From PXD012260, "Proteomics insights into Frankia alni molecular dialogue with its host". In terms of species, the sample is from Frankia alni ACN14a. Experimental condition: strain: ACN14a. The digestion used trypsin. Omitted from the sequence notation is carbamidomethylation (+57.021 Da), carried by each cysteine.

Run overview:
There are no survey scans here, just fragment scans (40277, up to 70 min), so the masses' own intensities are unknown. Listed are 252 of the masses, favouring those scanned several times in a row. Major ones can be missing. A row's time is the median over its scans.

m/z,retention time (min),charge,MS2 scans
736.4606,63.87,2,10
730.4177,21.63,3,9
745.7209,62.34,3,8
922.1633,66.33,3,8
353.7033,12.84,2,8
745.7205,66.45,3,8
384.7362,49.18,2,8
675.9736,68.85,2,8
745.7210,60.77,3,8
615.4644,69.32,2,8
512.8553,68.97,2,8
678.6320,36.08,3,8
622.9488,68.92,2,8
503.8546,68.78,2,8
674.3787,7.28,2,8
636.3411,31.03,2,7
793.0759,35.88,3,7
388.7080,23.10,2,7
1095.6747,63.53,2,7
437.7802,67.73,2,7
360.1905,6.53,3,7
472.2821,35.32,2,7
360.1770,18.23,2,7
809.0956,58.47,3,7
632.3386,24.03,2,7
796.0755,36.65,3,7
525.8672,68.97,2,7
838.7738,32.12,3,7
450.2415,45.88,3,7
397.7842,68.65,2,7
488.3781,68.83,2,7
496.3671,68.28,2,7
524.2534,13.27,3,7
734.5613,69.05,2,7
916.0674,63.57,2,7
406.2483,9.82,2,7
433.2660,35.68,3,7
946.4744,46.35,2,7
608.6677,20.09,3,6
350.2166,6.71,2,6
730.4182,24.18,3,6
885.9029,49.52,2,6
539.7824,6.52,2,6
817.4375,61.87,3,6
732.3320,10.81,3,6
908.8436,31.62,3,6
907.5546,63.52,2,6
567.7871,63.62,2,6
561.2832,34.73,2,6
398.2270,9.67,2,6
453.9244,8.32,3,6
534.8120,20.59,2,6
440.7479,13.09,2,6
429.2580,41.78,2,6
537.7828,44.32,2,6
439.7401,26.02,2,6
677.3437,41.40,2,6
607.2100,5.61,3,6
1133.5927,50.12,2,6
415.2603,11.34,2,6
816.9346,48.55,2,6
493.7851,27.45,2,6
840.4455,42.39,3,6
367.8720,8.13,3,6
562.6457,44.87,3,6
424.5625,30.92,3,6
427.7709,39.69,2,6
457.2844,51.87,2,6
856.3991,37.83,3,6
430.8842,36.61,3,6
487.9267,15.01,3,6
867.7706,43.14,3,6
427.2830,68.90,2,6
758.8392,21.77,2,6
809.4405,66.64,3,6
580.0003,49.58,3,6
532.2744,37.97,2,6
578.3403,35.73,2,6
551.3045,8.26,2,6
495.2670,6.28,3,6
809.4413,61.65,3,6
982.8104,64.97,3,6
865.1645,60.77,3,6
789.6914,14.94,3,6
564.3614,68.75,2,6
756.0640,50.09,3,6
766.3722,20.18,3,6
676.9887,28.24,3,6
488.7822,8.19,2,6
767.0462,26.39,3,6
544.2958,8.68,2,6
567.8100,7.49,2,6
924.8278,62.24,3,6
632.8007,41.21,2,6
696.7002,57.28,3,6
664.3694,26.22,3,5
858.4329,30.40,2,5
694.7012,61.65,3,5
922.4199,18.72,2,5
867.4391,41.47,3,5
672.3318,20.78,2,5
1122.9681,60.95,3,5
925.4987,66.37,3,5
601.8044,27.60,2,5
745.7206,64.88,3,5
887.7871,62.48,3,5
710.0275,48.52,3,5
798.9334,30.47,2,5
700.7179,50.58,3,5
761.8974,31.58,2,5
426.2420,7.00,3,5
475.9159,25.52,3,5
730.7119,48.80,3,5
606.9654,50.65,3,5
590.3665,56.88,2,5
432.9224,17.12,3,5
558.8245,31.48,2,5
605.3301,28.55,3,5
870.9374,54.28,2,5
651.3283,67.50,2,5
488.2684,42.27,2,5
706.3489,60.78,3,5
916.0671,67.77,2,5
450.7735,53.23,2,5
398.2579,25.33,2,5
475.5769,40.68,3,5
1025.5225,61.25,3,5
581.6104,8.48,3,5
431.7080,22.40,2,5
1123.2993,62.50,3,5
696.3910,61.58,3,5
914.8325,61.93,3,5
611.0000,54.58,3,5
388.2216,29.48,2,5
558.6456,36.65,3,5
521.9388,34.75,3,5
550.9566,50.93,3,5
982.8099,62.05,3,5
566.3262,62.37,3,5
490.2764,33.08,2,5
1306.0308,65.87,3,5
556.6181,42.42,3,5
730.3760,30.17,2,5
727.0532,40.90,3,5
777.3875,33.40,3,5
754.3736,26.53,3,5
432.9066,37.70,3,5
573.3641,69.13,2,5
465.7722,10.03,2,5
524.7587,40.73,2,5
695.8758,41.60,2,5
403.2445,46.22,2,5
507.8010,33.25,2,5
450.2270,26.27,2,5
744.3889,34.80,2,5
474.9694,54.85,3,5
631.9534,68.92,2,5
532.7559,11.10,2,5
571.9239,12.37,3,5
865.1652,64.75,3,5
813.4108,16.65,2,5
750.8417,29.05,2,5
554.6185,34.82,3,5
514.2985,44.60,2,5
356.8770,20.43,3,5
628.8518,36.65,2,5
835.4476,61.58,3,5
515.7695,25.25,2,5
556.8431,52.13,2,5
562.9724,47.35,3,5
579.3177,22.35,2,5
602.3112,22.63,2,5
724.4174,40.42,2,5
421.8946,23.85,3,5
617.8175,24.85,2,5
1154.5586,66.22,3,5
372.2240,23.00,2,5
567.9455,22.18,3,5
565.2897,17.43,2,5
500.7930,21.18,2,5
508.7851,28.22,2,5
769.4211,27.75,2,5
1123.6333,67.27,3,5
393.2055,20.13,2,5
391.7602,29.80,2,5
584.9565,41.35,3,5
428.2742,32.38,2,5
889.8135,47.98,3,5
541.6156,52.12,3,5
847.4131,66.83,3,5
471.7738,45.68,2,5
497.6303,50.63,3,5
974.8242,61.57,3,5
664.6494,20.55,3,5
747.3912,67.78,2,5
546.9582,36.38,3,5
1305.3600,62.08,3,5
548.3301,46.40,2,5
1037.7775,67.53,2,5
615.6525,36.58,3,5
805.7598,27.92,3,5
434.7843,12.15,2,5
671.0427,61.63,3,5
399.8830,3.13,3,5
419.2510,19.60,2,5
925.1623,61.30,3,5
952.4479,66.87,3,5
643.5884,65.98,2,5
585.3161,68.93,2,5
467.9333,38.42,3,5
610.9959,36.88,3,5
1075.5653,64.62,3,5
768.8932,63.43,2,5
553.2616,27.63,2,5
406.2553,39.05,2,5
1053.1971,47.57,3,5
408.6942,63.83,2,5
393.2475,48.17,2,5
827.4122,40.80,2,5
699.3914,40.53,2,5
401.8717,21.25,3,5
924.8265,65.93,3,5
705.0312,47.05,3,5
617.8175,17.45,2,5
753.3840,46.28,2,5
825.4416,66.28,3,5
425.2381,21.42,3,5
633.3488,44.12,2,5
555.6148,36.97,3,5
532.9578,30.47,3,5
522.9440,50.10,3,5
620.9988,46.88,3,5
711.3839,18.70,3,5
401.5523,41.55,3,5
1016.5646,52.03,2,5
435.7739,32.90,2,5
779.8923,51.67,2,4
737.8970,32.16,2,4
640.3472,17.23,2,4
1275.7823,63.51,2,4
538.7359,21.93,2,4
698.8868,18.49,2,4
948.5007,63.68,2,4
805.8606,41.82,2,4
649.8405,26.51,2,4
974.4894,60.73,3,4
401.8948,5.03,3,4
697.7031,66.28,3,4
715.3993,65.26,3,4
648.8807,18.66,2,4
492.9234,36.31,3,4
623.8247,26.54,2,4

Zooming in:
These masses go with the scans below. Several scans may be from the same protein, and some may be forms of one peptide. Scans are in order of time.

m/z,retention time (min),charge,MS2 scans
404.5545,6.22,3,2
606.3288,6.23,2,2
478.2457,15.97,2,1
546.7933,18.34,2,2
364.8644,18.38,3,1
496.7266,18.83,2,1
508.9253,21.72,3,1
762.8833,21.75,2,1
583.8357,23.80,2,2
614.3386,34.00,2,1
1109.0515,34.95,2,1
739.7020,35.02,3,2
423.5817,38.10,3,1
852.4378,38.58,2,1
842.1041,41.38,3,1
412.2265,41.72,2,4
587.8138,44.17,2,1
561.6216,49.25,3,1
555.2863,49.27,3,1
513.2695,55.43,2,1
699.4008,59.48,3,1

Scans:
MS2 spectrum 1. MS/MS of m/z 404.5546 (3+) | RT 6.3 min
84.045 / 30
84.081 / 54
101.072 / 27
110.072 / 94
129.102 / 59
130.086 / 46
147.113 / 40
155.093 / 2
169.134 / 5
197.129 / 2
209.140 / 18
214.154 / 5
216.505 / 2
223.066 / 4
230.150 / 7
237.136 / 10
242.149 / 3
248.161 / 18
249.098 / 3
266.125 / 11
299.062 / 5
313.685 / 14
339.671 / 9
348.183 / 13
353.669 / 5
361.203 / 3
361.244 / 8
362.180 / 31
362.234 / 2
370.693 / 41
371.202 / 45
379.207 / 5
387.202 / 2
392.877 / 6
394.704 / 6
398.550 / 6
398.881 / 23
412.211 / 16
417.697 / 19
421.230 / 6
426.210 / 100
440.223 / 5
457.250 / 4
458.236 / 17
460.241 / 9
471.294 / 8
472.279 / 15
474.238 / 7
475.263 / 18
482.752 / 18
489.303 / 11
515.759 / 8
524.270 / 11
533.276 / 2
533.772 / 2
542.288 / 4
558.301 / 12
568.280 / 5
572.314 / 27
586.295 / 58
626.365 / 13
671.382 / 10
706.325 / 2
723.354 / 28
Best candidate: RVDSQHQLTK
Reliability: confident
Peak assignments: y1 (147.11) | y2 (248.16) | y3 (361.24) | y4 (489.30) | y5 (626.37) | y5^2 (313.69) | y7^2 (421.23) | b3 (371.20) | b4 (458.24) | b5 (586.30) | b6 (723.35) | b6^2 (362.18) | b7^2 (426.21) | b8^2 (482.75) | b9^2 (533.28) | y1-18 (129.10) | y1-17 (130.09) | y2-18 (230.15) | y4-18 (471.29) | y4-17 (472.28) | b4-18 (440.22) | b5-18 (568.28) | b6-17 (706.33) | b6-17^2 (353.67) | b7-17^2 (417.70) | b8-17^2 (474.24) | b9-18^2 (524.27) | a5 (558.30) | parent-18^3 (398.55) | parent-17^3 (398.88) | internal QL-28 (214.15) | internal QL (242.15) | internal QH (266.13) | internal HQL (379.21) | Imm-Q-17 (84.05) | Imm-K-17 (84.08) | Imm-Q (101.07) | Imm-H (110.07)

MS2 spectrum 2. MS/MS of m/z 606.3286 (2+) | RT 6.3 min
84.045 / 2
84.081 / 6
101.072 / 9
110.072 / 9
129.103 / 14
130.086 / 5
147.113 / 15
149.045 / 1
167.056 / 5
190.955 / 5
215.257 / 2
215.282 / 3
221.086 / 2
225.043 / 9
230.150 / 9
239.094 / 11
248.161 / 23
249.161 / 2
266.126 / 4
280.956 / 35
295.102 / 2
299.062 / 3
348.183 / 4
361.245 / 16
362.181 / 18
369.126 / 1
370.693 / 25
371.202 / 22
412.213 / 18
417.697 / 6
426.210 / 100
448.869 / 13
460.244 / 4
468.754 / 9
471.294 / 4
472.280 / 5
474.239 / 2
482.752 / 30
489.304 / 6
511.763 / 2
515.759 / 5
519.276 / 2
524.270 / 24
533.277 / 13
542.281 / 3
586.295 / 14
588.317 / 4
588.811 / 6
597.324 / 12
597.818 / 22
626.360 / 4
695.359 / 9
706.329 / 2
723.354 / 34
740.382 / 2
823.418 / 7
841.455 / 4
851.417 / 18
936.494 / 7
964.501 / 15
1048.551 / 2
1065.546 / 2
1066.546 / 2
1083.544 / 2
The same neutral mass as scan 1, at another charge and at about the same time. Shared peaks include that scan's b7^2, b8^2, b9^2, y1, y2, y3, y4 and y5.
Best candidate: RVDSQHQLTK
Reliability: confident
Peak assignments: y1 (147.11) | y2 (248.16) | y3 (361.25) | y4 (489.30) | y5 (626.36) | y7 (841.46) | b3 (371.20) | b5 (586.30) | b6 (723.35) | b6^2 (362.18) | b7 (851.42) | b7^2 (426.21) | b8 (964.50) | b8^2 (482.75) | b9 (1065.55) | b9^2 (533.28) | y1-18 (129.10) | y1-17 (130.09) | y2-18 (230.15) | y4-18 (471.29) | y4-17 (472.28) | y9-18^2 (519.28) | b6-17 (706.33) | b7-17^2 (417.70) | b8-17^2 (474.24) | b9-18^2 (524.27) | a6 (695.36) | a7 (823.42) | parent-18^2 (597.32) | parent-17^2 (597.82) | internal QH (266.13) | Imm-Q-17 (84.05) | Imm-K-17 (84.08) | Imm-Q (101.07) | Imm-H (110.07) | b9 iso1 (1066.55)

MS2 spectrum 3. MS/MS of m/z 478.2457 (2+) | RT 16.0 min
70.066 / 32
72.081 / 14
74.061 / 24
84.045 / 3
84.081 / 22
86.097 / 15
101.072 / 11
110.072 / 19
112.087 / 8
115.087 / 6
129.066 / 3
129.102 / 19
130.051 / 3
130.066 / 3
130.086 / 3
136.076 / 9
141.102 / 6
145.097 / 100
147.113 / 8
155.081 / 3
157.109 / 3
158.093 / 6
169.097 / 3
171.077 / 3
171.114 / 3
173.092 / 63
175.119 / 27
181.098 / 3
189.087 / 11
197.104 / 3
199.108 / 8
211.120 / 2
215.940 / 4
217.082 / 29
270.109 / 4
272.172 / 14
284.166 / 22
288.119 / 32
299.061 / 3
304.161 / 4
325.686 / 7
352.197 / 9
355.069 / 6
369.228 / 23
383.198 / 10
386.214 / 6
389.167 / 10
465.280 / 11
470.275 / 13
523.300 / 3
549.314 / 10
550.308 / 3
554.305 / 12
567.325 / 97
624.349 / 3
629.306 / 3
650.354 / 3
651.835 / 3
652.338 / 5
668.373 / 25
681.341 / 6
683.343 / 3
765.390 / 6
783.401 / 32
Best candidate: TADTPTPPR
Reliability: confident
Peak assignments: y1 (175.12) | y2 (272.17) | y3 (369.23) | y4 (470.28) | y5 (567.33) | y5^2 (284.17) | y6 (668.37) | y7 (783.40) | b2 (173.09) | b3 (288.12) | b4 (389.17) | y1-18 (157.11) | y1-17 (158.09) | y3-17 (352.20) | y5-18 (549.31) | y6-18^2 (325.69) | y7-18 (765.39) | y7-18^2 (383.20) | b2-18 (155.08) | b3-18 (270.11) | a1 (74.06) | a2 (145.10) | internal TP-28 (171.11) | internal TP-18 (181.10) | internal DT-28 (189.09) | internal TP (199.11) | internal DT (217.08) | Imm-P (70.07) | Imm-R-17 (112.09)

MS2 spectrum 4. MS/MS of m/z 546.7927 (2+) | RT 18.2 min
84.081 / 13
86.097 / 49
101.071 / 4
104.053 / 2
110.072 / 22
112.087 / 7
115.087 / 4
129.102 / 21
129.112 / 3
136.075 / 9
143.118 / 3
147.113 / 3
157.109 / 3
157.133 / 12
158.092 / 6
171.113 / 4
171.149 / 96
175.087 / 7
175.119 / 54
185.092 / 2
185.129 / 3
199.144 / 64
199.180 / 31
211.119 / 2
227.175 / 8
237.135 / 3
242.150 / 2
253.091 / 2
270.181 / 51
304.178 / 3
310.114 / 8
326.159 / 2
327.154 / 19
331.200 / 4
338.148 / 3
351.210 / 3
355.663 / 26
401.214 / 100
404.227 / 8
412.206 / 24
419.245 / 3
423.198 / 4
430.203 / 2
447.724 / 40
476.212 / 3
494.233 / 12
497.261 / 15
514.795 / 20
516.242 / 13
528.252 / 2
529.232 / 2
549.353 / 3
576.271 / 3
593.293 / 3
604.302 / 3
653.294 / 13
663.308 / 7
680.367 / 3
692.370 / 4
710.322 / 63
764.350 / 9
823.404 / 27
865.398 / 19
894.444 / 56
Best candidate: VVALGHDPER
Reliability: confident
Peak assignments: y1 (175.12) | y3 (401.21) | y4 (516.24) | y5 (653.29) | y5^2 (327.15) | y6 (710.32) | y6^2 (355.66) | y7 (823.40) | y7^2 (412.21) | y8 (894.44) | y8^2 (447.72) | y9^2 (497.26) | b2 (199.14) | b3 (270.18) | b7 (692.37) | y1-18 (157.11) | y1-17 (158.09) | a2 (171.15) | internal VA-28 (143.12) | internal AL-28 (157.13) | internal VA (171.11) | internal AL (185.13) | internal ALG (242.15) | internal HD (253.09) | internal GHD (310.11) | internal LGHD (423.20) | Imm-L/I (86.10) | Imm-H (110.07) | Imm-R-17 (112.09) | Imm-R (129.11)

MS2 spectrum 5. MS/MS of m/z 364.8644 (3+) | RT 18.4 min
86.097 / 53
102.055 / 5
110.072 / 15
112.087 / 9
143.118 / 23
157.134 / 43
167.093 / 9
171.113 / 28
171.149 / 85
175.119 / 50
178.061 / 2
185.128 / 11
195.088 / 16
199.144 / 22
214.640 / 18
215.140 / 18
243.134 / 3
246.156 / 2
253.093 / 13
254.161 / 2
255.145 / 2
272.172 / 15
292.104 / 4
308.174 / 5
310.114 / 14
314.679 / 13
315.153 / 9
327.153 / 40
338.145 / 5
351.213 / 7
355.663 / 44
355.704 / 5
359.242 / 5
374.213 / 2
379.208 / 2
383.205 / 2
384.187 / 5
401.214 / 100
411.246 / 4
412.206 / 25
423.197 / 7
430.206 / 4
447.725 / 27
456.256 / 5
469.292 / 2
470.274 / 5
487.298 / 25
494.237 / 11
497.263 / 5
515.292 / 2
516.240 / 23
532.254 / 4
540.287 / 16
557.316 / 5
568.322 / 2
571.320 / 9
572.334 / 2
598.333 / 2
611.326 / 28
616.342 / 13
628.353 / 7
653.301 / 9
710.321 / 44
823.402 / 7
Same neutral mass as scan 4, in a different charge state and at about the same time. Shared peaks include that scan's y5, y5^2, y6, y6^2, y7, y7^2, y8^2 and y9^2.
Best candidate: VVALGHDPER
Reliability: confident
Peak assignments: y1 (175.12) | y3 (401.21) | y4 (516.24) | y5 (653.30) | y5^2 (327.15) | y6 (710.32) | y6^2 (355.66) | y7 (823.40) | y7^2 (412.21) | y8^2 (447.73) | y9^2 (497.26) | b2 (199.14) | y3-18 (383.21) | y3-17 (384.19) | a2 (171.15) | internal VA-28 (143.12) | internal AL-28 (157.13) | internal GH-28 (167.09) | internal VA (171.11) | internal AL (185.13) | internal GH (195.09) | internal HD (253.09) | internal LGH (308.17) | internal GHD (310.11) | internal ALGH (379.21) | internal LGHD (423.20) | Imm-L/I (86.10) | Imm-E (102.06) | Imm-H (110.07) | Imm-R-17 (112.09)

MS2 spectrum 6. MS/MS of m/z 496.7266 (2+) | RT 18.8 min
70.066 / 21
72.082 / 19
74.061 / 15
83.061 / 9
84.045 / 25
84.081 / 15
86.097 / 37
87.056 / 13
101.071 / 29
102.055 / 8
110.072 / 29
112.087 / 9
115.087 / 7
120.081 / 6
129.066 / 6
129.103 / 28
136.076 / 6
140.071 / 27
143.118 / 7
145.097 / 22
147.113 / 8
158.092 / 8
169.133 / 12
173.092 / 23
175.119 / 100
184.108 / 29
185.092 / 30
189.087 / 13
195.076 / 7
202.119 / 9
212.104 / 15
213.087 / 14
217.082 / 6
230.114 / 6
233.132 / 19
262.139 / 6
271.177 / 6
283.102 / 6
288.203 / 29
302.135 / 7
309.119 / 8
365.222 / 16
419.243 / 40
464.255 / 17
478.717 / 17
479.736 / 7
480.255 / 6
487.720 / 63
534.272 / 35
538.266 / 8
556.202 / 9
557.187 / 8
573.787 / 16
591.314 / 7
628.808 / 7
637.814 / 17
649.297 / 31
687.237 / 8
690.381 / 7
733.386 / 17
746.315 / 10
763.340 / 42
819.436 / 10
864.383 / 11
Best candidate: QTNDDMIR
Reliability: confident
Peak assignments: y1 (175.12) | y2 (288.20) | y3 (419.24) | y4 (534.27) | y5 (649.30) | y6 (763.34) | y7 (864.38) | b2 (230.11) | y1-17 (158.09) | y2-17 (271.18) | y6-17 (746.32) | b2-18 (212.10) | b2-17 (213.09) | b5-18 (556.20) | b5-17 (557.19) | b6-18 (687.24) | a1 (101.07) | a2 (202.12) | parent-18^2 (487.72) | Imm-T (74.06) | Imm-Q-17 (84.05) | Imm-L/I (86.10) | Imm-N (87.06) | Imm-R-17 (112.09)

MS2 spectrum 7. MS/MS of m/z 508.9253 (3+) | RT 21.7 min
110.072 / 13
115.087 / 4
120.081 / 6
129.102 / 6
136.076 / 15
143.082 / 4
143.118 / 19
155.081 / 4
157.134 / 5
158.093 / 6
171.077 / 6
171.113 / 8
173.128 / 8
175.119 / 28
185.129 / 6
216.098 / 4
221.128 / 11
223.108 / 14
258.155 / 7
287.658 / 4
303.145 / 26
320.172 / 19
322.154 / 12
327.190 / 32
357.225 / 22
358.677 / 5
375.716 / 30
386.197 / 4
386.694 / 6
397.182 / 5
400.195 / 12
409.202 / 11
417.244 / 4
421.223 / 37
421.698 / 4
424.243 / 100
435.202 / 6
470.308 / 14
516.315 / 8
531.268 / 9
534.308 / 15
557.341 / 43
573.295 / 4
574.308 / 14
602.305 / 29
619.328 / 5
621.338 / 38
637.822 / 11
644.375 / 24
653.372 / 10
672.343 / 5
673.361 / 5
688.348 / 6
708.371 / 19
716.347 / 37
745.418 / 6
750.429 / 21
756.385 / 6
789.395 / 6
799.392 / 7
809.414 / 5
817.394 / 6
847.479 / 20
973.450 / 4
Best candidate: YRPGGANTSSLVM[Oxidation]R
Reliability: confident
Peak assignments: y1 (175.12) | y2 (322.15) | y3 (421.22) | y4 (534.31) | y5 (621.34) | y6 (708.37) | y7 (809.41) | b2 (320.17) | b5 (531.27) | b6 (602.31) | b7 (716.35) | b7^2 (358.68) | b8 (817.39) | b8^2 (409.20) | y1-17 (158.09) | y2-64 (258.16) | y3-64 (357.23) | y4-64 (470.31) | y5-64 (557.34) | y6-64 (644.38) | y7-64 (745.42) | y13-18^2 (672.34) | b2-17 (303.15) | b3-17 (400.20) | b8-18 (799.39) | b10-18 (973.45) | a6 (574.31) | a7 (688.35) | a8 (789.40) | internal PGGAN (397.18) | Imm-Y (136.08)

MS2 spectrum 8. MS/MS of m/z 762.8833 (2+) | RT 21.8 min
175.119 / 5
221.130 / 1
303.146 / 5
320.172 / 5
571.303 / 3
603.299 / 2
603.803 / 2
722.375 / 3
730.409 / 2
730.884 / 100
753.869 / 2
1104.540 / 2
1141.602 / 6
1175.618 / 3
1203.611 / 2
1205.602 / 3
Best candidate: YRPGGANTSSLVM[Oxidation]R
Reliability: probable
Peak assignments: y1 (175.12) | y12 (1205.60) | y12^2 (603.30) | b2 (320.17) | b11 (1104.54) | b12 (1203.61) | y12-64 (1141.60) | y12-64^2 (571.30) | b2-17 (303.15) | a12 (1175.62) | parent-64^2 (730.88) | y12^2 iso1 (603.80)

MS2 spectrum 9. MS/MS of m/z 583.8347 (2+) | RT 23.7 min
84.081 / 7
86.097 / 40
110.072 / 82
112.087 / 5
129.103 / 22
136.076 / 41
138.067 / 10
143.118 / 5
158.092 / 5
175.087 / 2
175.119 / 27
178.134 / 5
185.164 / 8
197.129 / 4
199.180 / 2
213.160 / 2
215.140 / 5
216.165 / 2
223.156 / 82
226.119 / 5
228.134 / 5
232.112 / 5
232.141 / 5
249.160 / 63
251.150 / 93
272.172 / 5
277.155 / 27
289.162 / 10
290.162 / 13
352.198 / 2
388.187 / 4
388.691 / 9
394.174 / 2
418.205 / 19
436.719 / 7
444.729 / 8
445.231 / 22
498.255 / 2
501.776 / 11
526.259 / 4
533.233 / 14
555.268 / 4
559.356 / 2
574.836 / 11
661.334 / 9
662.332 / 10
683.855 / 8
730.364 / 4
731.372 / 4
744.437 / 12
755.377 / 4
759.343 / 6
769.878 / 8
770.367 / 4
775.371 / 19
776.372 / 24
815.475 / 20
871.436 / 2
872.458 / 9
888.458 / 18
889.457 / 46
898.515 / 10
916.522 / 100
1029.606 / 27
Best candidate: HLTAGQAVTLR
Reliability: confident
Peak assignments: y1 (175.12) | y5 (559.36) | y7 (744.44) | y8 (815.48) | y9 (916.52) | y10 (1029.61) | b2 (251.15) | b3 (352.20) | y1-17 (158.09) | y9-18 (898.52) | b7-17 (662.33) | a2 (223.16) | parent-18^2 (574.84) | internal LT-18 (197.13) | internal LT (215.14) | Imm-L/I (86.10) | Imm-H (110.07) | Imm-R-17 (112.09)

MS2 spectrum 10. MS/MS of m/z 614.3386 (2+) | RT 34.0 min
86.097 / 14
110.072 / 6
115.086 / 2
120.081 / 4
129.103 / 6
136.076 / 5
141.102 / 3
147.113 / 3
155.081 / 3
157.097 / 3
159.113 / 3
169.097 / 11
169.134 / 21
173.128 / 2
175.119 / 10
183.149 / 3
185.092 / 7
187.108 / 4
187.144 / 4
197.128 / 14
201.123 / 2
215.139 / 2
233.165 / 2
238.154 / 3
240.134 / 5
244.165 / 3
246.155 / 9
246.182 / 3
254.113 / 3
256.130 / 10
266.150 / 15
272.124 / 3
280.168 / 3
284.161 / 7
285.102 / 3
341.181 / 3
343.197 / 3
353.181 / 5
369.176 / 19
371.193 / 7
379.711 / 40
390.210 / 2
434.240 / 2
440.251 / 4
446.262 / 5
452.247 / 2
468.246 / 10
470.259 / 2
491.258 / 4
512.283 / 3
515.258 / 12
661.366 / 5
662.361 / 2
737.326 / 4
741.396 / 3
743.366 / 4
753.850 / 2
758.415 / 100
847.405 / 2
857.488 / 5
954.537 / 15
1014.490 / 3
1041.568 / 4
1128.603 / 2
Best candidate: VSSPVPGLTQSR
Reliability: confident
Peak assignments: y1 (175.12) | y3 (390.21) | y4 (491.26) | y6 (661.37) | y7 (758.42) | y7^2 (379.71) | y8 (857.49) | y9 (954.54) | y10 (1041.57) | y11 (1128.60) | b2 (187.11) | b4 (371.19) | b5 (470.26) | y7-17 (741.40) | y10-18^2 (512.28) | b2-18 (169.10) | b3-18 (256.13) | b4-18 (353.18) | b5-18 (452.25) | a2 (159.11) | a4 (343.20) | internal PG (155.08) | internal SP-28 (157.10) | internal PV-28 (169.13) | internal SP (185.09) | internal LT-28 (187.14) | internal PV (197.13) | internal LT (215.14) | internal SSP-18 (254.11) | internal SPV-18 (266.15) | internal SSP (272.12) | internal SPV (284.16) | Imm-L/I (86.10)

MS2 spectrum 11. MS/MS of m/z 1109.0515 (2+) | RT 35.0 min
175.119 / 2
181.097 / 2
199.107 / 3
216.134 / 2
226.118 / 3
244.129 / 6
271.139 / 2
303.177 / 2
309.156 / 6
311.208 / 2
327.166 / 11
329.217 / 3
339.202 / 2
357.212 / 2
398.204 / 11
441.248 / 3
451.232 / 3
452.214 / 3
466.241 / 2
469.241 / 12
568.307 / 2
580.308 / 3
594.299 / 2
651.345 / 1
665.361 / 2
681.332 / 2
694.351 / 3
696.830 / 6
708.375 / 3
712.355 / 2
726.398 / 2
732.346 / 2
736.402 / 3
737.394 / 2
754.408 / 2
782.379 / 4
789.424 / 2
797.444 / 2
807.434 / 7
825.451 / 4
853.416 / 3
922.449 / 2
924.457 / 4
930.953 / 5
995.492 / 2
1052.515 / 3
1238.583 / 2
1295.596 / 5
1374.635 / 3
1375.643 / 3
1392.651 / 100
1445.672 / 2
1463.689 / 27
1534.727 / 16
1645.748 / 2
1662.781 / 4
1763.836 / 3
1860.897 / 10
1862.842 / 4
Best candidate: VGSLPTQAAPGEGGAAATSGAYGAR
Reliability: confident
Peak assignments: y1 (175.12) | y3 (303.18) | y4 (466.24) | y6 (594.30) | y7 (681.33) | y8 (782.38) | y9 (853.42) | y10 (924.46) | y11 (995.49) | y12 (1052.52) | y14 (1238.58) | y15 (1295.60) | y16 (1392.65) | y16^2 (696.83) | y17 (1463.69) | y17^2 (732.35) | y18 (1534.73) | y19 (1662.78) | y20 (1763.84) | y21 (1860.90) | y21^2 (930.95) | b3 (244.13) | b4 (357.21) | b8 (754.41) | b9 (825.45) | y16-18 (1374.64) | y17-18 (1445.67) | y19-17 (1645.75) | b3-18 (226.12) | b4-18 (339.20) | b7-18 (665.36) | b8-18 (736.40) | b9-18 (807.43) | a3 (216.13) | a4 (329.22) | internal PT-18 (181.10) | internal PT (199.11) | internal QAA (271.14) | internal PTQ-18 (309.16) | internal PTQ (327.17) | internal PTQA (398.20) | internal PTQAA (469.24) | y16-18 iso1 (1375.64)

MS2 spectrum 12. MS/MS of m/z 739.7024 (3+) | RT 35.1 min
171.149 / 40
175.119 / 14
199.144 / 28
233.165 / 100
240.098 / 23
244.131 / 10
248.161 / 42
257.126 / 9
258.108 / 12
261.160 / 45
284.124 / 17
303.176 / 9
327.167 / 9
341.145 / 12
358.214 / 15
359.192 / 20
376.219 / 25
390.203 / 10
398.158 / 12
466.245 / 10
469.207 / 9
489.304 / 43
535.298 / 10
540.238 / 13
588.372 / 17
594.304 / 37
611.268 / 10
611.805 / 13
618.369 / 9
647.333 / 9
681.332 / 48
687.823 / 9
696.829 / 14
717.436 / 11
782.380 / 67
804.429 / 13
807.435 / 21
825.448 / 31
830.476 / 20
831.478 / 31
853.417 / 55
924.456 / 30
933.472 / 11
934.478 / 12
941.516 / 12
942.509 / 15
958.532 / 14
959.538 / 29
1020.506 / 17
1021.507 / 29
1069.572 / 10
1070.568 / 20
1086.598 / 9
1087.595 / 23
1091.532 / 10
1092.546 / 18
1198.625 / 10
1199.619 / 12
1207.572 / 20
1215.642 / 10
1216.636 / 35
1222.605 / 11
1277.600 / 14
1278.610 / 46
Same neutral mass as scan 11, at another charge and at about the same time. Shared peaks include scan 11's y3, y4, y6, y7, y8, y9, y10 and y16^2.
Best candidate: VGSLPTQAAPGEGGAAATSGAYGAR
Reliability: probable
Peak assignments: y1 (175.12) | y3 (303.18) | y4 (466.25) | y6 (594.30) | y7 (681.33) | y8 (782.38) | y9 (853.42) | y10 (924.46) | y16^2 (696.83) | b3 (244.13) | b9 (825.45) | b14 (1222.61) | y15-18 (1277.60) | y16-18^2 (687.82) | b9-18 (807.44) | b12-17 (1091.53) | internal GGAA (257.13) | internal PGE (284.12) | internal PTQ (327.17) | internal PGEG (341.15) | internal PGEGGA (469.21)
Probable co-eluting peptide: FLEQQNQVLQTK (2+, m/z 738.40): y2 (248.16) | b2 (261.16) | y3 (376.22) | b3 (390.20) | y4 (489.30) | y5 (588.37) | y7 (830.48) | y8 (958.53) | y9 (1086.60) | y10 (1215.64)

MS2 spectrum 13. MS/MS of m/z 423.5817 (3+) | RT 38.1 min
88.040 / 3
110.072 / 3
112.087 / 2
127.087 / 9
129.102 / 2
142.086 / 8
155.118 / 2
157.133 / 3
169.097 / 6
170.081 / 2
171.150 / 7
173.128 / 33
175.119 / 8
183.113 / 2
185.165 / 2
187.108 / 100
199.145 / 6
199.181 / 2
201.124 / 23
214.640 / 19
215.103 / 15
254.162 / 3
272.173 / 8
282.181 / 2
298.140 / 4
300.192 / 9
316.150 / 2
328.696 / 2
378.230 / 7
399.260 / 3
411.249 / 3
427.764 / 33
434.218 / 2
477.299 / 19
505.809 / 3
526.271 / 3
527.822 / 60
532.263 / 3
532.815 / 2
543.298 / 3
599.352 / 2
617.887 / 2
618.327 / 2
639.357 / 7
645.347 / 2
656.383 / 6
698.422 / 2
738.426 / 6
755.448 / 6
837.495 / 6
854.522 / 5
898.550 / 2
Best candidate: DVTVVVLDRPR
Reliability: confident
Peak assignments: y1 (175.12) | y2 (272.17) | y3^2 (214.64) | y4 (543.30) | y5 (656.38) | y5^2 (328.70) | y6 (755.45) | y6^2 (378.23) | y7 (854.52) | y7^2 (427.76) | y8^2 (477.30) | y9^2 (527.82) | b2 (215.10) | b3 (316.15) | y2-18 (254.16) | y3-17 (411.25) | y4-17 (526.27) | y5-17 (639.36) | y6-17 (738.43) | y7-17 (837.50) | b3-18 (298.14) | a1 (88.04) | a2 (187.11) | internal VV-28 (171.15) | internal VT-28 (173.13) | internal VT-18 (183.11) | internal VV (199.15) | internal VT (201.12) | internal VTV-18 (282.18) | internal VTV (300.19) | internal VTVV (399.26) | Imm-R-17 (112.09)

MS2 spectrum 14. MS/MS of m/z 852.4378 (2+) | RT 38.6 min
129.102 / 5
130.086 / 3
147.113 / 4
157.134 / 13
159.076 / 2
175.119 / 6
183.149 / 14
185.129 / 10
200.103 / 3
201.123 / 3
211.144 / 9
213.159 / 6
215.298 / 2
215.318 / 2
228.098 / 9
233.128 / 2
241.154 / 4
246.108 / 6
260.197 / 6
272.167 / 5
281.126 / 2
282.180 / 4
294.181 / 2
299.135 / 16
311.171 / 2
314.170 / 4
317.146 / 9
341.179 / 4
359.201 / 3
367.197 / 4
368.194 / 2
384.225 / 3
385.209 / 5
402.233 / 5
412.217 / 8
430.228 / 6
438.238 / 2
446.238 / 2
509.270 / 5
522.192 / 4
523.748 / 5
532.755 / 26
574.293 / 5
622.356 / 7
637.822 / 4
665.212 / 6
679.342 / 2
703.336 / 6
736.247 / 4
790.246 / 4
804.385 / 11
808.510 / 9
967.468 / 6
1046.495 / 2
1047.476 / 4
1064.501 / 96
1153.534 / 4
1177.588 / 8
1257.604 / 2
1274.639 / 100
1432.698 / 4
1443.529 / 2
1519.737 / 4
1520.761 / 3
Best candidate: ALSGTPLPYTEQSSPR
Reliability: confident
Peak assignments: y1 (175.12) | y3 (359.20) | y4 (446.24) | y5 (574.29) | y6 (703.34) | y7 (804.39) | y9 (1064.50) | y9^2 (532.76) | y10 (1177.59) | y11 (1274.64) | y11^2 (637.82) | y14 (1519.74) | b2 (185.13) | b5 (430.23) | b14 (1432.70) | y9-18 (1046.50) | y9-17 (1047.48) | y9-18^2 (523.75) | y11-17 (1257.60) | y12-18^2 (679.34) | b4-18 (311.17) | b5-18 (412.22) | b6-18 (509.27) | b7-18 (622.36) | a2 (157.13) | a5 (402.23) | internal GT (159.08) | internal PL-28 (183.15) | internal LS (201.12) | internal PL (211.14) | internal SGT-18 (228.10) | internal SGT (246.11)

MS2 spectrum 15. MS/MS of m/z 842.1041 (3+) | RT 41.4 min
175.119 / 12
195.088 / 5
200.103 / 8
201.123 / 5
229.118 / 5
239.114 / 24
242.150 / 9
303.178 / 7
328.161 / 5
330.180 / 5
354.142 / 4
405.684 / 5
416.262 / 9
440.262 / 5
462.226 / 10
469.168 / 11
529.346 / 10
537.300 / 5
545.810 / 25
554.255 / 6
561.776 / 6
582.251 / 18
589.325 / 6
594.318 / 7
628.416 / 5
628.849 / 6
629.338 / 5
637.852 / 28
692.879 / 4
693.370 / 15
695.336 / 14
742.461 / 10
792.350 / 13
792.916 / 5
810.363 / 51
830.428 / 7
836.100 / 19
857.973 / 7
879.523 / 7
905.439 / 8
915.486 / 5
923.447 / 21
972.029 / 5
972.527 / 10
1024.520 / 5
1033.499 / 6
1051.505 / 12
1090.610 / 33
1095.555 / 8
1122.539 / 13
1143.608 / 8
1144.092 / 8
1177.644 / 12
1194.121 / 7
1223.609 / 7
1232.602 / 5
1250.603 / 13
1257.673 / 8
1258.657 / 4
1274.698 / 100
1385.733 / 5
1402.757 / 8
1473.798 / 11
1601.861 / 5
Best candidate: HTDDILDIQAQPSPNHNVIIQR
Reliability: confident
Peak assignments: y1 (175.12) | y2 (303.18) | y3 (416.26) | y4 (529.35) | y5 (628.42) | y6 (742.46) | y7 (879.52) | y7^2 (440.26) | y9 (1090.61) | y9^2 (545.81) | y10 (1177.64) | y10^2 (589.33) | y11 (1274.70) | y11^2 (637.85) | y12 (1402.76) | y13 (1473.80) | y14 (1601.86) | y15^2 (857.97) | y16^2 (915.49) | y17^2 (972.03) | y21^2 (1194.12) | b2 (239.11) | b3 (354.14) | b4 (469.17) | b5 (582.25) | b6 (695.34) | b7 (810.36) | b7^2 (405.68) | b8 (923.45) | b8^2 (462.23) | b9 (1051.51) | b10 (1122.54) | b10^2 (561.78) | b11 (1250.60) | y9-17^2 (537.30) | y11-17 (1257.67) | y11-18^2 (628.85) | y11-17^2 (629.34) | y12-17 (1385.73) | y12-18^2 (692.88) | y12-17^2 (693.37) | y14-17^2 (792.92) | b7-18 (792.35) | b8-18 (905.44) | b9-18 (1033.50) | b11-18 (1232.60) | a5 (554.26) | parent-18^3 (836.10) | internal QA (200.10) | internal DI-28 (201.12) | internal DI (229.12) | internal IQ (242.15) | internal QAQ (328.16) | y17^2 iso1 (972.53)

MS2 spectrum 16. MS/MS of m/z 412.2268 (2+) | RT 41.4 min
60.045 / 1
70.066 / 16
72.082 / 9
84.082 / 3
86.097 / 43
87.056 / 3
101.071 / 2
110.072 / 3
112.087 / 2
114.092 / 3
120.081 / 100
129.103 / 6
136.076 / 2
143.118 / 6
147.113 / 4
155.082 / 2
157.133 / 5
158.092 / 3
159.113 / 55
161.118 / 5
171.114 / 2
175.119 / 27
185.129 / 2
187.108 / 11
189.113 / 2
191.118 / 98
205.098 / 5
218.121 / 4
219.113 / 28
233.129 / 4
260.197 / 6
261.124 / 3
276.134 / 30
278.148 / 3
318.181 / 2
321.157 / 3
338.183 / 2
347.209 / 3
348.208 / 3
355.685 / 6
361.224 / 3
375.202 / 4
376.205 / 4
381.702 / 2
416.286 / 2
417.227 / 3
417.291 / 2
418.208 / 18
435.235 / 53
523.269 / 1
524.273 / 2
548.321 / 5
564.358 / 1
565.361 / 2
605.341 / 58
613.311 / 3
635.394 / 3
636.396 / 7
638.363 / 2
Best candidate: AFGLPYR
Reliability: confident
Peak assignments: y1 (175.12) | y2 (338.18) | y3 (435.24) | y4 (548.32) | y5 (605.34) | b2 (219.11) | b3 (276.13) | y1-17 (158.09) | y2-17 (321.16) | y3-18 (417.23) | y3-17 (418.21) | a2 (191.12) | internal GL-28 (143.12) | internal GL (171.11) | internal FG (205.10) | internal PY-28 (233.13) | internal PY (261.12) | internal FGL (318.18) | Imm-P (70.07) | Imm-L/I (86.10) | Imm-R-17 (112.09) | Imm-F (120.08) | Imm-Y (136.08)

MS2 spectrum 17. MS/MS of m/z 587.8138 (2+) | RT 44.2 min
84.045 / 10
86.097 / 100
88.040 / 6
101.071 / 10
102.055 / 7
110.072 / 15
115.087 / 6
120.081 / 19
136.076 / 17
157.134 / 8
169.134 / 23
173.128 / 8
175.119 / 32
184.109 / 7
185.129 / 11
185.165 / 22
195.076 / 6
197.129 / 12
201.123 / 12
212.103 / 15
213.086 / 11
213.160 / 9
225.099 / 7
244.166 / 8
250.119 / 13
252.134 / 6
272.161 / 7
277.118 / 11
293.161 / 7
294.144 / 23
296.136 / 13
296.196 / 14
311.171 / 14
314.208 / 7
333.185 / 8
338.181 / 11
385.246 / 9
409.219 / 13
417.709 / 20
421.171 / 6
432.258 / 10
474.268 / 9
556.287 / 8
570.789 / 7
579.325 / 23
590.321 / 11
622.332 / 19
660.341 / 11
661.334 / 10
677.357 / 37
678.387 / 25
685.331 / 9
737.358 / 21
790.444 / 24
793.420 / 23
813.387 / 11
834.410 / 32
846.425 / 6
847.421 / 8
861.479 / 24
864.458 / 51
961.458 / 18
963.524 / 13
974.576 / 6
Best candidate: NPVADVFVASR
Reliability: confident
Peak assignments: y1 (175.12) | y3 (333.19) | y4 (432.26) | y5 (579.33) | y6 (678.39) | y7 (793.42) | y8 (864.46) | y9 (963.52) | b2 (212.10) | b3 (311.17) | b2-17 (195.08) | b3-18 (293.16) | b3-17 (294.14) | a2 (184.11) | Imm-D (88.04) | Imm-F (120.08)
Probable co-eluting peptide: LSIAISSVASAR (2+, m/z 587.84): b2 (201.12) | b3 (314.21) | b4 (385.25) | y7 (677.36) | y8 (790.44) | y9 (861.48)

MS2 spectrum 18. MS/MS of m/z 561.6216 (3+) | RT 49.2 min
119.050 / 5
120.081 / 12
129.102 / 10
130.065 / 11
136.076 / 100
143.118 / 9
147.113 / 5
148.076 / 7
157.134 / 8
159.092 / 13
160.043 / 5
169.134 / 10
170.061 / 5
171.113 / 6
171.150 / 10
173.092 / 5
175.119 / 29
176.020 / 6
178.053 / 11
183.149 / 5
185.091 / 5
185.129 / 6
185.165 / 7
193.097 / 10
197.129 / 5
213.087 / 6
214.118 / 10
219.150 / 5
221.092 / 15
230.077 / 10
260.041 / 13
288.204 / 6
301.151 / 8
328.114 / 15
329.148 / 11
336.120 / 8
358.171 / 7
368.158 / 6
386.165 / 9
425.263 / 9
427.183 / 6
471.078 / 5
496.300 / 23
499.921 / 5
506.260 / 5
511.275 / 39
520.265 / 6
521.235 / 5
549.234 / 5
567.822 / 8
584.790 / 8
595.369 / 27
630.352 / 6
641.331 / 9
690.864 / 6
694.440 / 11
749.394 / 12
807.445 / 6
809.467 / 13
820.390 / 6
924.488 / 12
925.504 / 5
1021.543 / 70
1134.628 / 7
Best candidate: YGDGGVIPDDVVAHLR
Reliability: confident
Peak assignments: y1 (175.12) | y2 (288.20) | y3 (425.26) | y4 (496.30) | y5 (595.37) | y6 (694.44) | y7 (809.47) | y8 (924.49) | y9 (1021.54) | y9^2 (511.28) | y10 (1134.63) | y10^2 (567.82) | b2 (221.09) | b3 (336.12) | b6 (549.23) | a2 (193.10) | a6 (521.24) | internal VA-28 (143.12) | internal VA (171.11) | internal PD-28 (185.09) | internal PD (213.09) | internal GGV (214.12) | internal GDG (230.08) | internal PDD (328.11) | internal DGGV (329.15) | internal PDDV (427.18) | Imm-Y (136.08)

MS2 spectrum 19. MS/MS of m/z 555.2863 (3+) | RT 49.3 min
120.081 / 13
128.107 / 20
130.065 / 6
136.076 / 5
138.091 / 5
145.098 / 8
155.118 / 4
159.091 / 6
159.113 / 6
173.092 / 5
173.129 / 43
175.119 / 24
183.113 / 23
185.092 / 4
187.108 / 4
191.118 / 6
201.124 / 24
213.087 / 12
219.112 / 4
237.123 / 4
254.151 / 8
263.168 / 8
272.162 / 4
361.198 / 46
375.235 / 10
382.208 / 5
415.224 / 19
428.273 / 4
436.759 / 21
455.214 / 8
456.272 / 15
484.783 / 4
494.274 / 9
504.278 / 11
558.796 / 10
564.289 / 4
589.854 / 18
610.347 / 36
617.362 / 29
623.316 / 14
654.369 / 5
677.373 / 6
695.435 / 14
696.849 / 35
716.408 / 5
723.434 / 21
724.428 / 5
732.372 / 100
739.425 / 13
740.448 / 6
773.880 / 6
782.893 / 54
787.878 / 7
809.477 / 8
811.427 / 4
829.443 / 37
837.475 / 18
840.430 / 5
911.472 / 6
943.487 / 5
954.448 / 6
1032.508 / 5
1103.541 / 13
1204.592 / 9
Best candidate: VTAFEEDRLIEWR
Reliability: confident
Peak assignments: y1 (175.12) | y2 (361.20) | y5 (716.41) | y6^2 (436.76) | y7^2 (494.27) | y8^2 (558.80) | y9^2 (623.32) | y10^2 (696.85) | y11^2 (732.37) | y12^2 (782.89) | b2 (201.12) | b3 (272.16) | y12-18^2 (773.88) | b2-18 (183.11) | b3-18 (254.15) | a2 (173.13) | internal TA-28 (145.10) | internal TA (173.09) | internal AF-28 (191.12) | internal AF (219.11) | Imm-F (120.08) | Imm-W (159.09)
Probable co-eluting peptide: RLWPGLNPDLEVTR (3+, m/z 555.97): y3 (375.24) | b3 (456.27) | y4 (504.28) | b5 (610.35) | y5 (617.36) | b6 (723.43) | y7 (829.44) | b7 (837.48) | y8 (943.49)

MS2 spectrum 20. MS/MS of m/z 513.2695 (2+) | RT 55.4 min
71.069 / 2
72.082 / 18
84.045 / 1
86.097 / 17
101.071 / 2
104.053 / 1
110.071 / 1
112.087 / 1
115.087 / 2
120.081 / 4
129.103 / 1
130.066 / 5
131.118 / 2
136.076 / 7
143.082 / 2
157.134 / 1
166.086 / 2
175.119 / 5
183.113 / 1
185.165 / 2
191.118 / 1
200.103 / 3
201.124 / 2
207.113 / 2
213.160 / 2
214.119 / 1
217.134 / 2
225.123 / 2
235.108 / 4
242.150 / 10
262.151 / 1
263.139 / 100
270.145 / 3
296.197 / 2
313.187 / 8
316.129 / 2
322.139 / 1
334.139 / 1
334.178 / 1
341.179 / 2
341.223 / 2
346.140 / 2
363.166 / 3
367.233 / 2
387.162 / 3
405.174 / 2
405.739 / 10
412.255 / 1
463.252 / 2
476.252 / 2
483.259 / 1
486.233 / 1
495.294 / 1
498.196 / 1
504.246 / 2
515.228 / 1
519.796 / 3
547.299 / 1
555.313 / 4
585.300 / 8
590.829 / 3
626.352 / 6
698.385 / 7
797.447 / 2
Best candidate: LQAYSTVPF
Reliability: confident
Peak assignments: y1 (166.09) | y2 (263.14) | y4 (463.25) | b2 (242.15) | b3 (313.19) | b4 (476.25) | b2-17 (225.12) | internal TV-18 (183.11) | internal QA (200.10) | internal TV (201.12) | internal AY-28 (207.11) | internal AY (235.11) | internal AYS (322.14) | internal QAY (363.17) | Imm-V (72.08) | Imm-Q-17 (84.05) | Imm-L/I (86.10) | Imm-Q (101.07) | Imm-F (120.08) | Imm-Y (136.08)

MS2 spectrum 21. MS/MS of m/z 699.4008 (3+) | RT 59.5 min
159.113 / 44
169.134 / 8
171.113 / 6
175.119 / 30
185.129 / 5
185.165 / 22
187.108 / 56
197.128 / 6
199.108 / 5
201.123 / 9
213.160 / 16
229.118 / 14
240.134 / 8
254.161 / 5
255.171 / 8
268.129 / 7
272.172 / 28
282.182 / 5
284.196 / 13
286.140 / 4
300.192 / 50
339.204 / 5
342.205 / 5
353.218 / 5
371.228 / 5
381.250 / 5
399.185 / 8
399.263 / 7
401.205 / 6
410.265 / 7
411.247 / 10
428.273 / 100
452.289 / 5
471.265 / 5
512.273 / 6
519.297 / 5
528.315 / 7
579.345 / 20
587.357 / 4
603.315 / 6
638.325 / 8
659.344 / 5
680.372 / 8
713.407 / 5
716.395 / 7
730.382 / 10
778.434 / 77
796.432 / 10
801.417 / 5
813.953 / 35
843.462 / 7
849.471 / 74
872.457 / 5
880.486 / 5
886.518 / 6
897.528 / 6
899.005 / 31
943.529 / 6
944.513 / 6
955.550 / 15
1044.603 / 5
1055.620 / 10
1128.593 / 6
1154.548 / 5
Best candidate: SVLVAAPVSDLFAIVADPRR
Reliability: confident
Peak assignments: y1 (175.12) | y3 (428.27) | y6 (713.41) | y8 (897.53) | y9 (1044.60) | y10^2 (579.35) | y12^2 (680.37) | y14^2 (778.43) | y15^2 (813.95) | y16^2 (849.47) | y17^2 (899.01) | y18^2 (955.55) | b2 (187.11) | b3 (300.19) | b4 (399.26) | y3-18 (410.27) | y3-17 (411.25) | b3-18 (282.18) | b4-18 (381.25) | b5-18 (452.29) | a2 (159.11) | internal PV-28 (169.13) | internal VA (171.11) | internal AI (185.13) | internal VL-28 (185.17) | internal PV (197.13) | internal DL-28 (201.12) | internal VL (213.16) | internal DL (229.12) | internal AAP (240.13) | internal PR (254.16) | internal LVA (284.20) | internal VAD (286.14) | internal VAAP (339.20) | internal PVSD (399.19) | internal PVSDL (512.27) | internal PVSDLF (659.34)

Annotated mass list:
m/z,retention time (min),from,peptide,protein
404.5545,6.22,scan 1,RVDSQHQLTK,glpX
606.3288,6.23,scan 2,RVDSQHQLTK,glpX
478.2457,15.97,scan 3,TADTPTPPR,DJ-1/PfpI domain-containing protein (Q0REW3)
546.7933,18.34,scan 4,VVALGHDPER,glpX
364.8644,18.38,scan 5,VVALGHDPER,glpX
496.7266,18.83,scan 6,QTNDDMIR,DJ-1/PfpI domain-containing protein (Q0REW3)
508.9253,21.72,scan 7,YRPGGANTSSLVM[Oxidation]R,glpX
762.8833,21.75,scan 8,YRPGGANTSSLVM[Oxidation]R,glpX
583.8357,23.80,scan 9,HLTAGQAVTLR,HTH cro/C1-type domain-containing protein (Q0REN2)
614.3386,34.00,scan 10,VSSPVPGLTQSR,HTH cro/C1-type domain-containing protein (Q0REN2)
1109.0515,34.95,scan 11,VGSLPTQAAPGEGGAAATSGAYGAR,HTH cro/C1-type domain-containing protein (Q0REN2)
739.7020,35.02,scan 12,VGSLPTQAAPGEGGAAATSGAYGAR,HTH cro/C1-type domain-containing protein (Q0REN2)
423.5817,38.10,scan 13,DVTVVVLDRPR,glpX
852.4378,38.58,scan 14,ALSGTPLPYTEQSSPR,Regulatory protein (Q0RI63)
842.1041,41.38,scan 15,HTDDILDIQAQPSPNHNVIIQR,HTH cro/C1-type domain-containing protein (Q0REN2)
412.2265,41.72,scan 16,AFGLPYR,Dimethyladenosine transferase (Q0RII3)
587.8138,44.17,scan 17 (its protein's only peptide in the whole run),NPVADVFVASR,N-acetyltransferase domain-containing protein (Q0RDR3) (rests on one peptide)
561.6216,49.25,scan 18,YGDGGVIPDDVVAHLR,Regulatory protein (Q0RI63)
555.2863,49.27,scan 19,VTAFEEDRLIEWR,Dimethyladenosine transferase (Q0RII3)
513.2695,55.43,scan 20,LQAYSTVPF,glpX
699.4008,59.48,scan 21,SVLVAAPVSDLFAIVADPRR,Dimethyladenosine transferase (Q0RII3)

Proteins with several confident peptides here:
- Scans 1, 2, 4, 5, 7, 8, 13 and 20: 5 peptides of Fructose-1,6-bisphosphatase (glpX, Q0RCQ6). These scans cover residues 168-178, 255-264, 295-308 and 316-334 of its 334 residues.
- Scans 3 and 6: 2 peptides of DJ-1/PfpI domain-containing protein (FRAAL5358, Q0REW3). These scans cover residues 5-13 and 216-223 of its 243 residues.
- Scans 9, 10, 11, 12 and 15: 4 peptides of HTH cro/C1-type domain-containing protein (FRAAL5443, Q0REN2). These scans cover residues 47-58, 120-144, 187-208 and 310-320 of its 328 residues.
- Scans 14 and 18: 2 peptides of Regulatory protein (FRAAL4166, Q0RI63). These scans cover residues 67-82 and 256-271 of its 321 residues.
- Scans 16, 19 and 21: 3 peptides of Dimethyladenosine transferase (FRAAL4043, Q0RII3). These scans cover residues 16-35, 67-73 and 78-90 of its 162 residues.